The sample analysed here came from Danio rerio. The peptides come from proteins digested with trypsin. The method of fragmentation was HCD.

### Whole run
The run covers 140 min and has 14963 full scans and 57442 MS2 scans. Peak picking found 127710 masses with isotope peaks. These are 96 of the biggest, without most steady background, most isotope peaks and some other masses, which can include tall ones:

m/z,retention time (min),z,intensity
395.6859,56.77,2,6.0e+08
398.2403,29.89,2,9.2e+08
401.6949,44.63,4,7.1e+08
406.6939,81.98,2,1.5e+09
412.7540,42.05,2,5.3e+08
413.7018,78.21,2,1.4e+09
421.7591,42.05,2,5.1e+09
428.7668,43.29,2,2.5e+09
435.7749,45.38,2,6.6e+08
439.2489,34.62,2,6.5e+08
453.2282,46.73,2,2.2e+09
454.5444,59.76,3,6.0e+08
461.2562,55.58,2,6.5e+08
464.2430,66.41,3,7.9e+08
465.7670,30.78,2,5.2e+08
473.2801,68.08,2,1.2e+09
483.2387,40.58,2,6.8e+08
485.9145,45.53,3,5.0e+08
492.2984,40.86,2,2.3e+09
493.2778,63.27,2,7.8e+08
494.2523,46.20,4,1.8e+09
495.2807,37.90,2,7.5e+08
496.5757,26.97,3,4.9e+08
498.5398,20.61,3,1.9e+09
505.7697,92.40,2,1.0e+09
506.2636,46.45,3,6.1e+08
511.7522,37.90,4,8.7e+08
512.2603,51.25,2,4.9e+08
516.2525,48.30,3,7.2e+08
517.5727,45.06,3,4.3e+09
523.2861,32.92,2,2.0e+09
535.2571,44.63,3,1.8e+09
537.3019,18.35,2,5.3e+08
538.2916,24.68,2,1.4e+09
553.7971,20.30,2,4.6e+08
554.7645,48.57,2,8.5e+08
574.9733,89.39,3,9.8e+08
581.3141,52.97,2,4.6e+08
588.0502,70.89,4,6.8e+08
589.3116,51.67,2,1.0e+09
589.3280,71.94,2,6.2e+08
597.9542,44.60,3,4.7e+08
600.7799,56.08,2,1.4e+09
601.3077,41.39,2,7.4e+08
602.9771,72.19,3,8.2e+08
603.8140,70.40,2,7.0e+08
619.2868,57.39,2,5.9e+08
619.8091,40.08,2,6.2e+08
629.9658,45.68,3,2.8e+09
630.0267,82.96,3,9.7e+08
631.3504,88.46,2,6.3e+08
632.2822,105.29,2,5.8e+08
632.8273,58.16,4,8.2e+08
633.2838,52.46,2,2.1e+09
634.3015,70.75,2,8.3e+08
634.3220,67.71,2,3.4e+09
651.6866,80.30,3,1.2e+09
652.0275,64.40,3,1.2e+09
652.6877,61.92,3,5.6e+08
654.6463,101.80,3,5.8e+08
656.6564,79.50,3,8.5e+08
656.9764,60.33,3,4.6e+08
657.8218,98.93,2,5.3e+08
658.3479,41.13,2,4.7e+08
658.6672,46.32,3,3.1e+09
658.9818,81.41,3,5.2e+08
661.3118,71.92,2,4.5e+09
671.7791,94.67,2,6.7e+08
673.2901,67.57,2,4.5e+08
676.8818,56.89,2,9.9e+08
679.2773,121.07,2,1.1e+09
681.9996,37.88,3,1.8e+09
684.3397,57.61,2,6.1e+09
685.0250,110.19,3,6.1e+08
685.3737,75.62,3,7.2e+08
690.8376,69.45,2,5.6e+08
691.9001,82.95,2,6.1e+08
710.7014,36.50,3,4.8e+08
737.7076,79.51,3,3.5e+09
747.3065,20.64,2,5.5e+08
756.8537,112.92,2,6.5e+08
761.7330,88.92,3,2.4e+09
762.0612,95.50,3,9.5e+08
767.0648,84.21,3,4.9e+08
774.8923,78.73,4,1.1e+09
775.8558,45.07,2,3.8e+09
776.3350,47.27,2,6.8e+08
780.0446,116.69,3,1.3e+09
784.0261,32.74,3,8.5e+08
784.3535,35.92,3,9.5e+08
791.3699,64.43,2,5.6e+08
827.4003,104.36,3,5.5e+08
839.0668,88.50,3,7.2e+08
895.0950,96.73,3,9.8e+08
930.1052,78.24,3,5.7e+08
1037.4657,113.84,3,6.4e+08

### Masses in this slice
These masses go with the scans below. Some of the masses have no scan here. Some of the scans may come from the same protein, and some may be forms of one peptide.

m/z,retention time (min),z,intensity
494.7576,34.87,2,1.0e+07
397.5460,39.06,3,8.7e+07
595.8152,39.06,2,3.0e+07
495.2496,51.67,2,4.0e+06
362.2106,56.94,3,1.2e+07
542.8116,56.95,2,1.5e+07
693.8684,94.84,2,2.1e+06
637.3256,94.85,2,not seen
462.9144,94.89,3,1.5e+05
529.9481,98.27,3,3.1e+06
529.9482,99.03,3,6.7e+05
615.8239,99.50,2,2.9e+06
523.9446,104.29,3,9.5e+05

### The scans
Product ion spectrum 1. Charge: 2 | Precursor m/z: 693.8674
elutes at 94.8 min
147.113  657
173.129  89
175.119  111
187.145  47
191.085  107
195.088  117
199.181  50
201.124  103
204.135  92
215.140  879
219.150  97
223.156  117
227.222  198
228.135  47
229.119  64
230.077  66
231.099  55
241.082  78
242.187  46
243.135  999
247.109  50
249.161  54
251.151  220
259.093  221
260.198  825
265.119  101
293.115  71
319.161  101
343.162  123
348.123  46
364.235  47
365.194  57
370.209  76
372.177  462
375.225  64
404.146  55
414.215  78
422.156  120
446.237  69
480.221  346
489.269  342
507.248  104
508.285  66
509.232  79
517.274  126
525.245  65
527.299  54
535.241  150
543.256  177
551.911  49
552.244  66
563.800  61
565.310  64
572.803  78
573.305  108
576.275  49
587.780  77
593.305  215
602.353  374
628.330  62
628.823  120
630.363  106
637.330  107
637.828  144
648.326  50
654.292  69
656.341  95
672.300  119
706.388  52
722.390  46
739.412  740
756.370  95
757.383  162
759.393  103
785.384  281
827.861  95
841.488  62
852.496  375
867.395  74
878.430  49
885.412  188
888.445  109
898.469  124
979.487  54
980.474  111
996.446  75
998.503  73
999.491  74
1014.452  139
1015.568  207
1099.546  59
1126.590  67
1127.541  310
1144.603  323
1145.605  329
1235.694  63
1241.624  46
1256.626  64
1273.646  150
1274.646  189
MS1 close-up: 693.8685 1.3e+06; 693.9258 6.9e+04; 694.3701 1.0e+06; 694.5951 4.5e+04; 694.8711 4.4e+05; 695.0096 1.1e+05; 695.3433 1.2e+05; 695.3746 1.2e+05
Candidate peptides: {"IEEYLHINDLK": "high"}
From: Eukaryotic translation initiation factor 4 gamma 1a isoform X1 (eif4g1a, A0A8M3B020)
Annotation:
147.113,y_1
201.124,int DL-CO
215.140,a_2
223.156,int LH-CO
228.135,int IN
229.119,int DL
230.077,int ND
231.099,int EE-CO
241.082,int EE-H2O
242.187,y_2-H2O
243.135,b_2
251.151,int LH
259.093,int EE
260.198,y_2
265.119,int EY-CO
293.115,int EY
343.162,int IND
364.235,int LHI
365.194,int HIN
370.209,y_6²⁺
372.177,b_3
375.225,y_3
404.146,int EEY-H2O
414.215,int YLH
422.156,int EEY
480.221,int HIND
489.269,y_4
507.248,a_4
508.285,y_8²⁺
527.299,int YLHI
535.241,b_4
543.256,int EYLH
563.800,y_9-H2O²⁺
572.803,y_9²⁺
573.305,y_9²⁺ 13C
602.353,y_5
637.330,y_10²⁺
637.828,y_10²⁺ 13C
648.326,b_5
722.390,y_6-NH3
739.412,y_6
785.384,b_6
852.496,y_7
898.469,b_7
1015.568,y_8
1099.546,a_9
1126.590,y_9-H2O
1127.541,b_9
1144.603,y_9
1145.605,y_9 13C
1256.626,y_10-NH3
1273.646,y_10
1274.646,y_10 13C

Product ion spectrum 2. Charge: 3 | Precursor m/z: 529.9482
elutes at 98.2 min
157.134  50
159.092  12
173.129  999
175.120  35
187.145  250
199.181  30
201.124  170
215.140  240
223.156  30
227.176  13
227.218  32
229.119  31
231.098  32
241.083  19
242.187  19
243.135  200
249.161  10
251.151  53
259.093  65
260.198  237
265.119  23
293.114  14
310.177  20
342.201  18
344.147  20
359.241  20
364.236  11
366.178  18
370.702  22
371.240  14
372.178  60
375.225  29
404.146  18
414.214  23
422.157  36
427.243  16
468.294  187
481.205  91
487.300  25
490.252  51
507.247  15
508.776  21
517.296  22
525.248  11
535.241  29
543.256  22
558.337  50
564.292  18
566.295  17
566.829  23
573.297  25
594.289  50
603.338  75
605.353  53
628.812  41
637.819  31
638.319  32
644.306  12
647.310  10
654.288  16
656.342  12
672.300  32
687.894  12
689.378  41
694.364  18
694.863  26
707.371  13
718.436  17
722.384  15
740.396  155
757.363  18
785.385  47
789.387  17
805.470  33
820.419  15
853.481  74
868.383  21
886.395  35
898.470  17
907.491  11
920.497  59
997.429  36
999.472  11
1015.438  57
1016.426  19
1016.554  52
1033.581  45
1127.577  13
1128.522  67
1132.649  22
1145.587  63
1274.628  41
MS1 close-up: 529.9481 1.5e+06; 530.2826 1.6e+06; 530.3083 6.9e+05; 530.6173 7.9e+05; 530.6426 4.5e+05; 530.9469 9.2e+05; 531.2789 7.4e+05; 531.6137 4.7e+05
Candidate peptides: {"SIIEEYLHIN[Deamidated]DLK": "high"}
From: Eukaryotic translation initiation factor 4 gamma 1a isoform X1 (eif4g1a, A0A8M3B020)
Annotation:
173.129,a_2
199.181,int II-CO
201.124,b_2
215.140,int IE-CO
223.156,int LH-CO
227.176,int II
229.119,int IN[Deamidated]
231.098,int EE-CO
241.083,int EE-H2O
242.187,y_2-H2O
243.135,int IE
251.151,int LH
259.093,int EE
260.198,y_2
265.119,int EY-CO
293.114,int EY
344.147,int IN[Deamidated]D
364.236,int LHI
366.178,int HIN[Deamidated]
370.702,y_6²⁺
372.178,int IEE
375.225,y_3
404.146,int EEY-H2O
414.214,int YLH
422.157,int EEY
427.243,y_7²⁺
481.205,int HIN[Deamidated]D
490.252,y_4
508.776,y_8²⁺
535.241,int IEEY
543.256,int EYLH
564.292,y_9-H2O²⁺
573.297,y_9²⁺
603.338,y_5
628.812,y_10-H2O²⁺
637.819,y_10²⁺
638.319,y_10²⁺ 13C
694.364,y_11²⁺
694.863,y_11²⁺ 13C
722.384,y_6-H2O
740.396,y_6
853.481,y_7
1016.554,y_8
1127.577,y_9-H2O
1145.587,y_9
1274.628,y_10

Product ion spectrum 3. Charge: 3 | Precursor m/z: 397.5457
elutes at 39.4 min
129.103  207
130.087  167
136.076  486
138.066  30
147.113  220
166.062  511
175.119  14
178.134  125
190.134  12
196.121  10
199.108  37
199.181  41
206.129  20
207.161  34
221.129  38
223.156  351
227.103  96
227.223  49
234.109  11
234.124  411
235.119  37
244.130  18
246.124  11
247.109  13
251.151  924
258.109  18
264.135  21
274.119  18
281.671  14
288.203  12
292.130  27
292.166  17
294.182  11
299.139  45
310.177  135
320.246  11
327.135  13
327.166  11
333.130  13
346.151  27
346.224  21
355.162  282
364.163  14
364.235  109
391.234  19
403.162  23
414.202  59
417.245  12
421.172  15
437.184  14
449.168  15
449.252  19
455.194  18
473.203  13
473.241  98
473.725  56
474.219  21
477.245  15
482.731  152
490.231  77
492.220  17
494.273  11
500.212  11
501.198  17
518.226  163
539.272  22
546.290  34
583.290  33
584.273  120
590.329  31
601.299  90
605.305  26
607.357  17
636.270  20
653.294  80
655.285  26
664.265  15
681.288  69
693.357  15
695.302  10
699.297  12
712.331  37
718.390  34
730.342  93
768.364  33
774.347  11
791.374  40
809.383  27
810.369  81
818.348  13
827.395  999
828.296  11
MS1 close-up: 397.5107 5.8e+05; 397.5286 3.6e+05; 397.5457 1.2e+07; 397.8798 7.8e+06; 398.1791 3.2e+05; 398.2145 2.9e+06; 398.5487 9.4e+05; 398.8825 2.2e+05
Candidate peptides: {"ILHPEQYYK": "high"}
From: Eukaryotic translation initiation factor 4 gamma 1a isoform X1 (eif4g1a, A0A8M3B020)
Annotation:
129.103,y_1-H2O
130.087,y_1-NH3
136.076,immonium Y
147.113,y_1
199.108,int PE-CO
199.181,a_2
223.156,int LH-CO
227.103,int PE
235.119,int HP
251.151,int LH
258.109,int EQ
264.135,int QY-CO
292.130,int QY
292.166,y_2-H2O
299.139,int YY-CO
310.177,y_2
327.135,int YY
346.151,int HPE-H2O
346.224,b_3-H2O
355.162,int PEQ
364.163,int HPE
364.235,b_3
403.162,int EQY-H2O
414.202,y_6²⁺
421.172,int EQY
455.194,int QYY
473.241,y_3
473.725,y_7-H2O²⁺
474.219,y_7-NH3²⁺
477.245,int LHPE
482.731,y_7²⁺
492.220,int HPEQ
518.226,int PEQY
539.272,y_8²⁺
583.290,y_4-H2O
584.273,y_4-NH3
590.329,b_5
601.299,y_4
681.288,int PEQYY
712.331,y_5-H2O
718.390,b_6
730.342,y_5
809.383,y_6-H2O
810.369,y_6-NH3
827.395,y_6

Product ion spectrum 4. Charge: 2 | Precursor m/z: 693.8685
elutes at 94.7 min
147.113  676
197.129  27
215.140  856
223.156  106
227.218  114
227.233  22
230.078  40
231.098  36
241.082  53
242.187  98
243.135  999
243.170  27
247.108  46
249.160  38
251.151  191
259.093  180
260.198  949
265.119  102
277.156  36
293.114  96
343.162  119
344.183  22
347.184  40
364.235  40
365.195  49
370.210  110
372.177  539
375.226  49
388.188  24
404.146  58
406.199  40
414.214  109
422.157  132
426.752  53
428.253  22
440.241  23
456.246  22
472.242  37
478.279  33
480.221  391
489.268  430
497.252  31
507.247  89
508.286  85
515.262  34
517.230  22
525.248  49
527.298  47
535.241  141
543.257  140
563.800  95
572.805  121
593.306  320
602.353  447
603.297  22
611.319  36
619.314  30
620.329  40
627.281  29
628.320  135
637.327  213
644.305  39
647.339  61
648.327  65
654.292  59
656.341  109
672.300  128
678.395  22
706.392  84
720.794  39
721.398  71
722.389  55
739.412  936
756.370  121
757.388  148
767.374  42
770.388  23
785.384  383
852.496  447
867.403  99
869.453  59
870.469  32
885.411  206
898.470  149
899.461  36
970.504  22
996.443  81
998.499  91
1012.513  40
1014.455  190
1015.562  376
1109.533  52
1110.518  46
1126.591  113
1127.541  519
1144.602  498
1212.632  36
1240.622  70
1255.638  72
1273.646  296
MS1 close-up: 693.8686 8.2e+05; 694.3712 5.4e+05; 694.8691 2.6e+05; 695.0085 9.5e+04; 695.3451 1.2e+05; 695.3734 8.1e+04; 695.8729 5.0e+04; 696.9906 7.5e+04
The same precursor as scan 1 and at about the same time. Recurring here: scan 1's y_6²⁺, y_7, y_8, y_8²⁺, y_9, y_9²⁺, y_10 and y_10²⁺.
Candidate peptides: {"IEEYLHINDLK": "high"}
From: Eukaryotic translation initiation factor 4 gamma 1a isoform X1 (eif4g1a, A0A8M3B020)
Annotation:
147.113,y_1
215.140,a_2
223.156,int LH-CO
230.078,int ND
231.098,int EE-CO
241.082,int EE-H2O
242.187,y_2-H2O
243.135,b_2
243.170,y_2-NH3
249.160,int YL-CO
251.151,int LH
259.093,int EE
260.198,y_2
265.119,int EY-CO
277.156,int YL
293.114,int EY
343.162,int IND
344.183,a_3
364.235,int LHI
365.195,int HIN
370.210,y_6²⁺
372.177,b_3
375.226,y_3
388.188,int EYL-H2O
404.146,int EEY-H2O
406.199,int EYL
414.214,int YLH
422.157,int EEY
426.752,y_7²⁺
456.246,int INDL
472.242,y_4-NH3
478.279,int LHIN
480.221,int HIND
489.268,y_4
507.247,a_4
508.286,y_8²⁺
517.230,b_4-H2O
527.298,int YLHI
535.241,b_4
543.257,int EYLH
563.800,y_9-H2O²⁺
572.805,y_9²⁺
602.353,y_5
620.329,a_5
628.320,y_10-H2O²⁺
637.327,y_10²⁺
648.327,b_5
721.398,y_6-H2O
722.389,y_6-NH3
739.412,y_6
757.388,a_6
767.374,b_6-H2O
785.384,b_6
852.496,y_7
870.469,a_7
898.470,b_7
1012.513,b_8
1015.562,y_8
1109.533,b_9-H2O
1110.518,b_9-NH3
1126.591,y_9-H2O
1127.541,b_9
1144.602,y_9
1212.632,a_10
1240.622,b_10
1255.638,y_10-H2O
1273.646,y_10

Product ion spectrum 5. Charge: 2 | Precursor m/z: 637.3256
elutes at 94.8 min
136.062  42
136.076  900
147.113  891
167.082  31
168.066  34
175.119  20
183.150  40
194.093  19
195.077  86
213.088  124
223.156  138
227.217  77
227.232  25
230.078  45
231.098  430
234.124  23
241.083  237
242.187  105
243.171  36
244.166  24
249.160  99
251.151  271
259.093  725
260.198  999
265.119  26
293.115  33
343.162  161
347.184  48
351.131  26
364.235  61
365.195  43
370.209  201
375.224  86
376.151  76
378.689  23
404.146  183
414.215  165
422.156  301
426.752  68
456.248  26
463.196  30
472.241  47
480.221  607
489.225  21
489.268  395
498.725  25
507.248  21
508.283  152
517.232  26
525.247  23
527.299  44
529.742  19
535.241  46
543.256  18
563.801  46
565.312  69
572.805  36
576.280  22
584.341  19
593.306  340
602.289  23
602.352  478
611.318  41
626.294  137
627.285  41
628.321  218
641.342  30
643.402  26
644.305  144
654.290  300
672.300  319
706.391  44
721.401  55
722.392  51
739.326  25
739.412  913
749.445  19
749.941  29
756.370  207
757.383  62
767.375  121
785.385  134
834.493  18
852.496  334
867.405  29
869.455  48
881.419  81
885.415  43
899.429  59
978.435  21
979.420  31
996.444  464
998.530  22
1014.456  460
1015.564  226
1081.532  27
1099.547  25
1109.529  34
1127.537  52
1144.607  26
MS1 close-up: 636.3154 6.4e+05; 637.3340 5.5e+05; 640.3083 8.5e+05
Against scan 1, this peptide measures about 113.08 Da lighter. Shared peaks include scan 1's y_5, y_6, y_6²⁺, y_7, y_8, y_8²⁺, y_9 and y_9²⁺. Moved by the same mass: scan 1's b_3 to 259.093 (b_2 here), b_4 to 422.156 (b_3 here), b_5 to 535.241 (b_4 here), b_6 to 672.300 (b_5 here), b_7 to 785.385 (b_6 here).
Candidate peptides: {"EEYLHINDLK": "high"}
From: Eukaryotic translation initiation factor 4 gamma 1a isoform X1 (eif4g1a, A0A8M3B020)
Annotation:
136.076,immonium Y
147.113,y_1
223.156,int LH-CO
230.078,int ND
231.098,a_2
241.083,b_2-H2O
242.187,y_2-H2O
243.171,y_2-NH3
251.151,int LH
259.093,b_2
260.198,y_2
265.119,int EY-CO
293.115,int EY
343.162,int IND
364.235,int LHI
365.195,int HIN
370.209,y_6²⁺
375.224,y_3
404.146,b_3-H2O
414.215,int YLH
422.156,b_3
426.752,y_7²⁺
456.248,int INDL
472.241,y_4-NH3
480.221,int HIND
489.268,y_4
498.725,b_8-H2O²⁺
507.248,a_4
508.283,y_8²⁺
517.232,b_4-H2O
527.299,int YLHI
535.241,b_4
543.256,int EYLH
563.801,y_9-H2O²⁺
572.805,y_9²⁺
584.341,y_5-H2O
602.352,y_5
628.321,precursor-H2O²⁺
644.305,a_5
654.290,b_5-H2O
672.300,b_5
721.401,y_6-H2O
722.392,y_6-NH3
739.412,y_6
767.375,b_6-H2O
785.385,b_6
834.493,y_7-H2O
852.496,y_7
881.419,b_7-H2O
899.429,b_7
996.444,b_8-H2O
998.530,y_8-NH3
1014.456,b_8
1015.564,y_8
1099.547,a_9
1109.529,b_9-H2O
1127.537,b_9
1144.607,y_9

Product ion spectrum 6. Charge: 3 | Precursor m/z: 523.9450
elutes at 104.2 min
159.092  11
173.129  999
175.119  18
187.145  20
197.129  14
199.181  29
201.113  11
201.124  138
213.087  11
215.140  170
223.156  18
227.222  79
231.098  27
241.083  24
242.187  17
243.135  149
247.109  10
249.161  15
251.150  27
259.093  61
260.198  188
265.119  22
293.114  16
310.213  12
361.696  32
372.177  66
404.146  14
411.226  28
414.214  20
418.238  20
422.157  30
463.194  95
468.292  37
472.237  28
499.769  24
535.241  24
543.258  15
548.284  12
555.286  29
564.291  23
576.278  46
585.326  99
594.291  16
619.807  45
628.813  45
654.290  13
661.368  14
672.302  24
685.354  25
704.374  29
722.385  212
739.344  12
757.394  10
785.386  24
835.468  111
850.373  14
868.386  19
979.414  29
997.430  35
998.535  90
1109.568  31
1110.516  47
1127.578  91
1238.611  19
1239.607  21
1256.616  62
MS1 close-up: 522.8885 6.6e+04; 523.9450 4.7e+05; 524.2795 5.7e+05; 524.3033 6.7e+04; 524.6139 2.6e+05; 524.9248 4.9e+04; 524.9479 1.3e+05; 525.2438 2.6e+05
Relative to scan 2, the neutral mass is about 18.01 Da lighter. Recurring here: scan 2's b_2 and y_2. Shifted by that mass, divided by the ion's charge: that scan's y_4 to 472.237, y_5 to 585.326, y_6 to 722.385, y_6²⁺ to 361.696, y_7 to 835.468.
Candidate peptides: {"SIIEEYLHIN[Ammonia-loss]DLK": "medium"}
From: Eukaryotic translation initiation factor 4 gamma 1a isoform X1 (eif4g1a, A0A8M3B020), if the peptide is right
Annotation:
173.129,a_2
201.124,b_2
215.140,int IE-CO
223.156,int LH-CO
231.098,int EE-CO
241.083,int EE-H2O
242.187,y_2-H2O
243.135,int IE
251.150,int LH
259.093,int EE
260.198,y_2
265.119,int EY-CO
293.114,int EY
361.696,y_6²⁺
372.177,int IEE
404.146,int EEY-H2O
414.214,int YLH
418.238,y_7²⁺
422.157,int EEY
463.194,int HIN[Ammonia-loss]D
472.237,y_4
499.769,y_8²⁺
535.241,int IEEY
543.258,int EYLH
555.286,y_9-H2O²⁺
564.291,y_9²⁺
585.326,y_5
619.807,y_10-H2O²⁺
628.813,y_10²⁺
685.354,y_11²⁺
704.374,y_6-H2O
722.385,y_6
835.468,y_7
998.535,y_8
1109.568,y_9-H2O
1127.578,y_9
1238.611,y_10-H2O
1239.607,y_10-H2O 13C
1256.616,y_10

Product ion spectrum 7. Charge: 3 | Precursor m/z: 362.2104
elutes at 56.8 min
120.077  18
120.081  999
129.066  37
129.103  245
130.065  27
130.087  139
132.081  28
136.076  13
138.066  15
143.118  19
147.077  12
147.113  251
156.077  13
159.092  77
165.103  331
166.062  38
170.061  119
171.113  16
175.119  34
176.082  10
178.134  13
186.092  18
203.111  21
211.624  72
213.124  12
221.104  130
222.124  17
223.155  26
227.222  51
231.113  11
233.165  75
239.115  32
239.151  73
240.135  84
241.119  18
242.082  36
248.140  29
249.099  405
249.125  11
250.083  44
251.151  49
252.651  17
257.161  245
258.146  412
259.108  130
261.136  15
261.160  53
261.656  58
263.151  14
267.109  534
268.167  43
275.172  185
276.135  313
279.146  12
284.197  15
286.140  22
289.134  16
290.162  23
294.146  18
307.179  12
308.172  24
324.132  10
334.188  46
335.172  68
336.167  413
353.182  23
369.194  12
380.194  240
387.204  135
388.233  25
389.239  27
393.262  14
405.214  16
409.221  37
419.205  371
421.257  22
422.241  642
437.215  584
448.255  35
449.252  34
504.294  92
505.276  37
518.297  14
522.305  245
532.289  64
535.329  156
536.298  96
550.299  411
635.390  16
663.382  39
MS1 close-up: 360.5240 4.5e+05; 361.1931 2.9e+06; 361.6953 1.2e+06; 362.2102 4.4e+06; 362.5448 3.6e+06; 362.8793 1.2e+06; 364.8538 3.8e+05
Candidate peptides: {"EHIGLLFQK": "high"}
From: Eukaryotic translation initiation factor 4 gamma 1a isoform X1 (eif4g1a, A0A8M3B020)
Annotation:
120.081,immonium F
129.103,y_1-H2O
130.087,y_1-NH3
143.118,int IG-CO
147.113,y_1
171.113,int IG
203.111,y_3-NH3²⁺
211.624,y_3²⁺
223.155,int HI-CO
233.165,int LF-CO
239.115,a_2
248.140,int FQ-CO
249.099,b_2-H2O
251.151,int HI
257.161,y_2-H2O
258.146,y_2-NH3
261.160,int LF
267.109,b_2
268.167,y_4²⁺
275.172,y_2
276.135,int FQ
284.197,int IGL
308.172,int HIG
380.194,b_3
405.214,y_3-NH3
409.221,a_4
419.205,b_4-H2O
421.257,int HIGL
422.241,y_3
437.215,b_4
518.297,y_4-NH3
522.305,a_5
532.289,b_5-H2O
535.329,y_4
550.299,b_5
635.390,a_6
663.382,b_6

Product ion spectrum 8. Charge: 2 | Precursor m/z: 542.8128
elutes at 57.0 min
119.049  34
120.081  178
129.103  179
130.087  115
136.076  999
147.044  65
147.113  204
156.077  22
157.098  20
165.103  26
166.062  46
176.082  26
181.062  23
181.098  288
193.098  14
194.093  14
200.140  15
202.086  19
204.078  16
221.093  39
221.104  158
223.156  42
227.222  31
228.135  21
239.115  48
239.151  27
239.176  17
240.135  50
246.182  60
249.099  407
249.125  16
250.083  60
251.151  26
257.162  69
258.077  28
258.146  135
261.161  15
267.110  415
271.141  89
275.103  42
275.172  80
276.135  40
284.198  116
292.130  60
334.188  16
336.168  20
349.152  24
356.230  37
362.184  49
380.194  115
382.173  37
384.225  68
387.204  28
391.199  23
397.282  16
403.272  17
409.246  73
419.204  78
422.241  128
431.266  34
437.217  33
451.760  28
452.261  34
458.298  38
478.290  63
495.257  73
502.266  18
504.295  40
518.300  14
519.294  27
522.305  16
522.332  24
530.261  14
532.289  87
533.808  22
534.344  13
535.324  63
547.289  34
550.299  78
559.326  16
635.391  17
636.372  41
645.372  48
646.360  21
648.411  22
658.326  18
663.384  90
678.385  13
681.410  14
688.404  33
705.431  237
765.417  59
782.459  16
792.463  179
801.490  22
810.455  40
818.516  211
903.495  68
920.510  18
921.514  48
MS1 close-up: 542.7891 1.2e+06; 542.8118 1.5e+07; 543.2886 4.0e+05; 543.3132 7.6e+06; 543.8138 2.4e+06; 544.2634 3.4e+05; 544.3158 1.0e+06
Same neutral mass as scan 7, in a different charge state and at about the same time. The peaks in common include scan 7's b_3, b_4, b_5, b_6, y_1, y_2, y_3 and y_4.
Candidate peptides: {"EHIGLLFQK": "high"}
From: Eukaryotic translation initiation factor 4 gamma 1a isoform X1 (eif4g1a, A0A8M3B020)
Annotation:
120.081,immonium F
129.103,y_1-H2O
130.087,y_1-NH3
147.113,y_1
223.156,int HI-CO
239.115,a_2
249.099,b_2-H2O
251.151,int HI
257.162,y_2-H2O
258.146,y_2-NH3
261.161,int LF
267.110,b_2
275.172,y_2
276.135,int FQ
284.198,int IGL
362.184,b_3-H2O
380.194,b_3
397.282,int IGLL
419.204,b_4-H2O
422.241,y_3
431.266,int GLLF
437.217,b_4
478.290,y_8²⁺
518.300,y_4-NH3
522.305,a_5
532.289,b_5-H2O
533.808,precursor-H2O²⁺
535.324,y_4
550.299,b_5
635.391,a_6
645.372,b_6-H2O
648.411,y_5
663.384,b_6
688.404,y_6-NH3
705.431,y_6
782.459,a_7
801.490,y_7-NH3
810.455,b_7
818.516,y_7
Apparently also in the isolation window: YQGVNLYVK, 2+, precursor 542.30. Ions: y_2 246.182, b_2 292.130, b_3 349.152, y_3 409.246, y_4 522.332, y_5 636.372, y_7 792.463

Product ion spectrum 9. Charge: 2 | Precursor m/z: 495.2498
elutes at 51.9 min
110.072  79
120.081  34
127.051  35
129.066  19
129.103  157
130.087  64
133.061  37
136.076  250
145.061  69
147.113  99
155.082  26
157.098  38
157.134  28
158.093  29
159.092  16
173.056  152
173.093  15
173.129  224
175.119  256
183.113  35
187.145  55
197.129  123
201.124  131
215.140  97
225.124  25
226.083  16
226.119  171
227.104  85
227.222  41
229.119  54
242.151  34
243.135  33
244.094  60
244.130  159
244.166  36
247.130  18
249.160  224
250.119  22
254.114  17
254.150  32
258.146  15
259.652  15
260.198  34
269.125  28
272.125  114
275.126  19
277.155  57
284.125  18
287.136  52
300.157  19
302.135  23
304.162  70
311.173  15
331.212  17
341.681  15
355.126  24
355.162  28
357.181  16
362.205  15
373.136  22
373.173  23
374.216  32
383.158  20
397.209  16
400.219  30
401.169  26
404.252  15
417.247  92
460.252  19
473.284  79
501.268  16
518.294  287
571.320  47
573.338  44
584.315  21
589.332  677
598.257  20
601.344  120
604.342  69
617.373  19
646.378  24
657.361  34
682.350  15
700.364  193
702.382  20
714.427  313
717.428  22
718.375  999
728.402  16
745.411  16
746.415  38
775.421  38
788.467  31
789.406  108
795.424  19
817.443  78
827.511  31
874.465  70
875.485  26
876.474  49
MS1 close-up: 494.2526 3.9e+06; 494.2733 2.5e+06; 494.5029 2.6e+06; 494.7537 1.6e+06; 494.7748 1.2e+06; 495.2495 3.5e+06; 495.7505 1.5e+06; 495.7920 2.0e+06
Candidate peptides: {"N[Deamidated]GVEATLER": "high"}
From: Eukaryotic translation initiation factor 4 gamma 1a isoform X1 (eif4g1a, A0A8M3B020)
Annotation:
129.103,int GV-CO
145.061,a_2
155.082,int AT-H2O
157.098,int GV
158.093,y_1-NH3
173.056,b_2
173.093,int AT
175.119,y_1
187.145,int TL-CO
197.129,int TL-H2O
201.124,int VE-CO
215.140,int TL
225.124,int LE-H2O
229.119,int VE
243.135,int LE
244.130,a_3
254.114,b_3-H2O
259.652,y_4²⁺
272.125,b_3
284.125,int EAT-H2O
287.136,y_2-NH3
300.157,int VEA
302.135,int EAT
304.162,y_2
373.173,a_4
383.158,b_4-H2O
400.219,y_3-NH3
401.169,b_4
417.247,y_3
501.268,y_4-NH3
518.294,y_4
571.320,y_5-H2O
589.332,y_5
700.364,y_6-H2O
718.375,y_6
817.443,y_7
874.465,y_8

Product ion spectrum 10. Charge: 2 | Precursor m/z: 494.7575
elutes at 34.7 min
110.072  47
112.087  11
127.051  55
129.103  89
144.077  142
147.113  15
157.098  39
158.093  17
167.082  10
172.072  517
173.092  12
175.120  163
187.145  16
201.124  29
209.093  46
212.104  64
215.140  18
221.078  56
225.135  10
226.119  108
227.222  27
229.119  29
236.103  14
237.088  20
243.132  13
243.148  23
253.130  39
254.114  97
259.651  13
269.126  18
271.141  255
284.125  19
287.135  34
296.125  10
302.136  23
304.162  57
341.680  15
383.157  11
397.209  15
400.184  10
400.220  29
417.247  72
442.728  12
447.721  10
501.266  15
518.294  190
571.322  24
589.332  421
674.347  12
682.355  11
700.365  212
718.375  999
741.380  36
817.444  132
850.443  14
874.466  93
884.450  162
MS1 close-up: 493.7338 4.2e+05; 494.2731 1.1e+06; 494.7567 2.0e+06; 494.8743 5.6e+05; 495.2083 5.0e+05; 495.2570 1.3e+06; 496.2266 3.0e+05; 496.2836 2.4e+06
Against scan 9, this peptide measures about 0.98 Da lighter. Shared peaks include that scan's y_2, y_3, y_4, y_4²⁺, y_5, y_6, y_7 and y_8. Shifted by that mass: that scan's b_2 to 172.072, b_3 to 271.141, b_4 to 400.184.
Candidate peptides: {"NGVEATLER": "high"}
From: Eukaryotic translation initiation factor 4 gamma 1a isoform X1 (eif4g1a, A0A8M3B020)
Annotation:
112.087,immonium R-NH3
129.103,int GV-CO
144.077,a_2
157.098,int GV
158.093,y_1-NH3
172.072,b_2
173.092,int AT
175.120,y_1
187.145,int TL-CO
201.124,int VE-CO
215.140,int TL
229.119,int VE
243.148,a_3
253.130,b_3-H2O
254.114,b_3-NH3
259.651,y_4²⁺
271.141,b_3
284.125,int EAT-H2O
287.135,y_2-NH3
302.136,int EAT
304.162,y_2
383.157,b_4-NH3
400.184,b_4
400.220,y_3-NH3
417.247,y_3
501.266,y_4-NH3
518.294,y_4
571.322,y_5-H2O
589.332,y_5
700.365,y_6-H2O
718.375,y_6
817.444,y_7
874.466,y_8

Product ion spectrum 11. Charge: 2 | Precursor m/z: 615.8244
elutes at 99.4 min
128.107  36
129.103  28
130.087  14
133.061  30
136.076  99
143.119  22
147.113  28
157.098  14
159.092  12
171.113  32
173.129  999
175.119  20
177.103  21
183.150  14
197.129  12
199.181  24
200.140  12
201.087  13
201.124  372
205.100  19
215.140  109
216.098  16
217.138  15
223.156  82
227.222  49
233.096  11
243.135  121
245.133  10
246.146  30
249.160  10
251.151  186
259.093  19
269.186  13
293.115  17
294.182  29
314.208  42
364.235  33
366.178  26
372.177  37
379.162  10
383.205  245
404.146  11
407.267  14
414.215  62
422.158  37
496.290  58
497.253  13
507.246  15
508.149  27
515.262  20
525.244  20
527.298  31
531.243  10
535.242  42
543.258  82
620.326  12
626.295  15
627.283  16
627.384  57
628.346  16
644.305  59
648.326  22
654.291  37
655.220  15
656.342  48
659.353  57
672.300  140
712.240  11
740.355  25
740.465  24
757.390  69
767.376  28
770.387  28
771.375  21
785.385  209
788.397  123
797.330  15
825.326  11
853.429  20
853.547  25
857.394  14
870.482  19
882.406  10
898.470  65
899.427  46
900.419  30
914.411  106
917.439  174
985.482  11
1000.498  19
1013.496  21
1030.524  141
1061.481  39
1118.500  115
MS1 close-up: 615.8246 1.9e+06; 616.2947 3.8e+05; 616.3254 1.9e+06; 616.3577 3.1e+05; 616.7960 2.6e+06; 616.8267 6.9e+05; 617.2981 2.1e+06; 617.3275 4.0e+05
Against scan 2, the neutral mass is about 357.19 Da lighter. The peaks in common include that scan's b_2. Shifted by that mass: scan 2's y_4 to 133.061 (y_1 here), y_5 to 246.146 (y_2 here), y_6 to 383.205 (y_3 here), y_7 to 496.290 (y_4 here), y_8 to 659.353 (y_5 here).
Candidate peptides: {"SIIEEYLHIN": "high"}
From: Eukaryotic translation initiation factor 4 gamma 1a isoform X1 (eif4g1a, A0A8M3B020)
Annotation:
133.061,y_1
136.076,immonium Y
173.129,a_2
201.124,b_2
215.140,int IE-CO
223.156,int LH-CO
243.135,int IE
246.146,y_2
251.151,int LH
259.093,int EE
293.115,int EY
314.208,b_3
364.235,int LHI
366.178,y_3-NH3
372.177,int IEE
383.205,y_3
404.146,int EEY-H2O
414.215,int YLH
422.158,int EEY
496.290,y_4
527.298,int YLHI
535.242,int IEEY
543.258,int EYLH
659.353,y_5
770.387,y_6-H2O
771.375,y_6-NH3
788.397,y_6
899.427,y_7-H2O
900.419,y_7-NH3
917.439,y_7
1013.496,y_8-NH3
1030.524,y_8

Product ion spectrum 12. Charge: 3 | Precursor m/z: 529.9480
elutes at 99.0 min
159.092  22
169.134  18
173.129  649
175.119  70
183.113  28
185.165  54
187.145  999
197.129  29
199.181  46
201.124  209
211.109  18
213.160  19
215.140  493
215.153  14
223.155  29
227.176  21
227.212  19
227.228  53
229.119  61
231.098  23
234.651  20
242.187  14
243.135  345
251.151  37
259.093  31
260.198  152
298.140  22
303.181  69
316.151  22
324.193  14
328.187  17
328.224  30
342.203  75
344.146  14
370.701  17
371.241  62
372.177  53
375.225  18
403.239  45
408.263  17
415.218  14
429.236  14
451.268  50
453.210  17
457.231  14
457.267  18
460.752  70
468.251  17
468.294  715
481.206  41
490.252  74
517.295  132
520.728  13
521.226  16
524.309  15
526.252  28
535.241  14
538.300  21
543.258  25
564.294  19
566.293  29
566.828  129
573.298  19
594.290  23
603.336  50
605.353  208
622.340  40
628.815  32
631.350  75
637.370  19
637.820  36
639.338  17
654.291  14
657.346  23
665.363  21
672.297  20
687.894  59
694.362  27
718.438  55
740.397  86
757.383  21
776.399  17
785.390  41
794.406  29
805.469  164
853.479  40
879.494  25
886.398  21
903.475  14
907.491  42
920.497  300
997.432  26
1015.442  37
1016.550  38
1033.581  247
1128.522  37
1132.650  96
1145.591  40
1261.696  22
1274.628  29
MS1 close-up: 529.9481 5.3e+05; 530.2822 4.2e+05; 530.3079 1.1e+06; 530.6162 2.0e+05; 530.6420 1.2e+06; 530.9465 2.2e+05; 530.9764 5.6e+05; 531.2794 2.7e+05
The same precursor as scan 2. The peaks in common include that scan's y_6²⁺, y_7, y_8, y_9, y_9²⁺, y_10, y_10²⁺ and y_11²⁺.
Candidate peptides: {"SIIEEYLHIN[Deamidated]DLK": "high"}
From: Eukaryotic translation initiation factor 4 gamma 1a isoform X1 (eif4g1a, A0A8M3B020)
Annotation:
173.129,a_2
183.113,b_2-H2O
201.124,b_2
242.187,y_2-H2O
260.198,y_2
344.146,int IN[Deamidated]D
370.701,y_6²⁺
372.177,int IEE
375.225,y_3
457.231,int IN[Deamidated]DL
481.206,int HIN[Deamidated]D
490.252,y_4
535.241,int IEEY
543.258,int EYLH
564.294,y_9-H2O²⁺
573.298,y_9²⁺
603.336,y_5
628.815,y_10-H2O²⁺
637.820,y_10²⁺
694.362,y_11²⁺
740.397,y_6
853.479,y_7
1016.550,y_8
1145.591,y_9
1274.628,y_10

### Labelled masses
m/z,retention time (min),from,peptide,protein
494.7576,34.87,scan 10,NGVEATLER,eif4g1a
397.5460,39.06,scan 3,ILHPEQYYK,eif4g1a
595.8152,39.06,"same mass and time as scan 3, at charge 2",ILHPEQYYK,eif4g1a
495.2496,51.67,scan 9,N[Deamidated]GVEATLER,eif4g1a
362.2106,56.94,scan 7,EHIGLLFQK,eif4g1a
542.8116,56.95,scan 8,EHIGLLFQK,eif4g1a
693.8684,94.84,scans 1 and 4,IEEYLHINDLK,eif4g1a
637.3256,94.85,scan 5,EEYLHINDLK,eif4g1a
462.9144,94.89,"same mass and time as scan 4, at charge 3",IEEYLHINDLK,eif4g1a
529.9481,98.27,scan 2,SIIEEYLHIN[Deamidated]DLK,eif4g1a
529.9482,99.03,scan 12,SIIEEYLHIN[Deamidated]DLK,eif4g1a
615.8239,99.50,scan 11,SIIEEYLHIN,eif4g1a
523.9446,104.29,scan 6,SIIEEYLHIN[Ammonia-loss]DLK (uncertain),"eif4g1a, if the peptide is right"

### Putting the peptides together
- Scans 1, 2, 3, 4, 5, 7, 8, 9, 10, 11 and 12: 7 peptides of Eukaryotic translation initiation factor 4 gamma 1a isoform X1 (eif4g1a, A0A8M3B020). These scans cover residues 1289-1301, 1322-1330, 1336-1344 and 1350-1358 of its 1640 residues. Scan 6 may belong here too.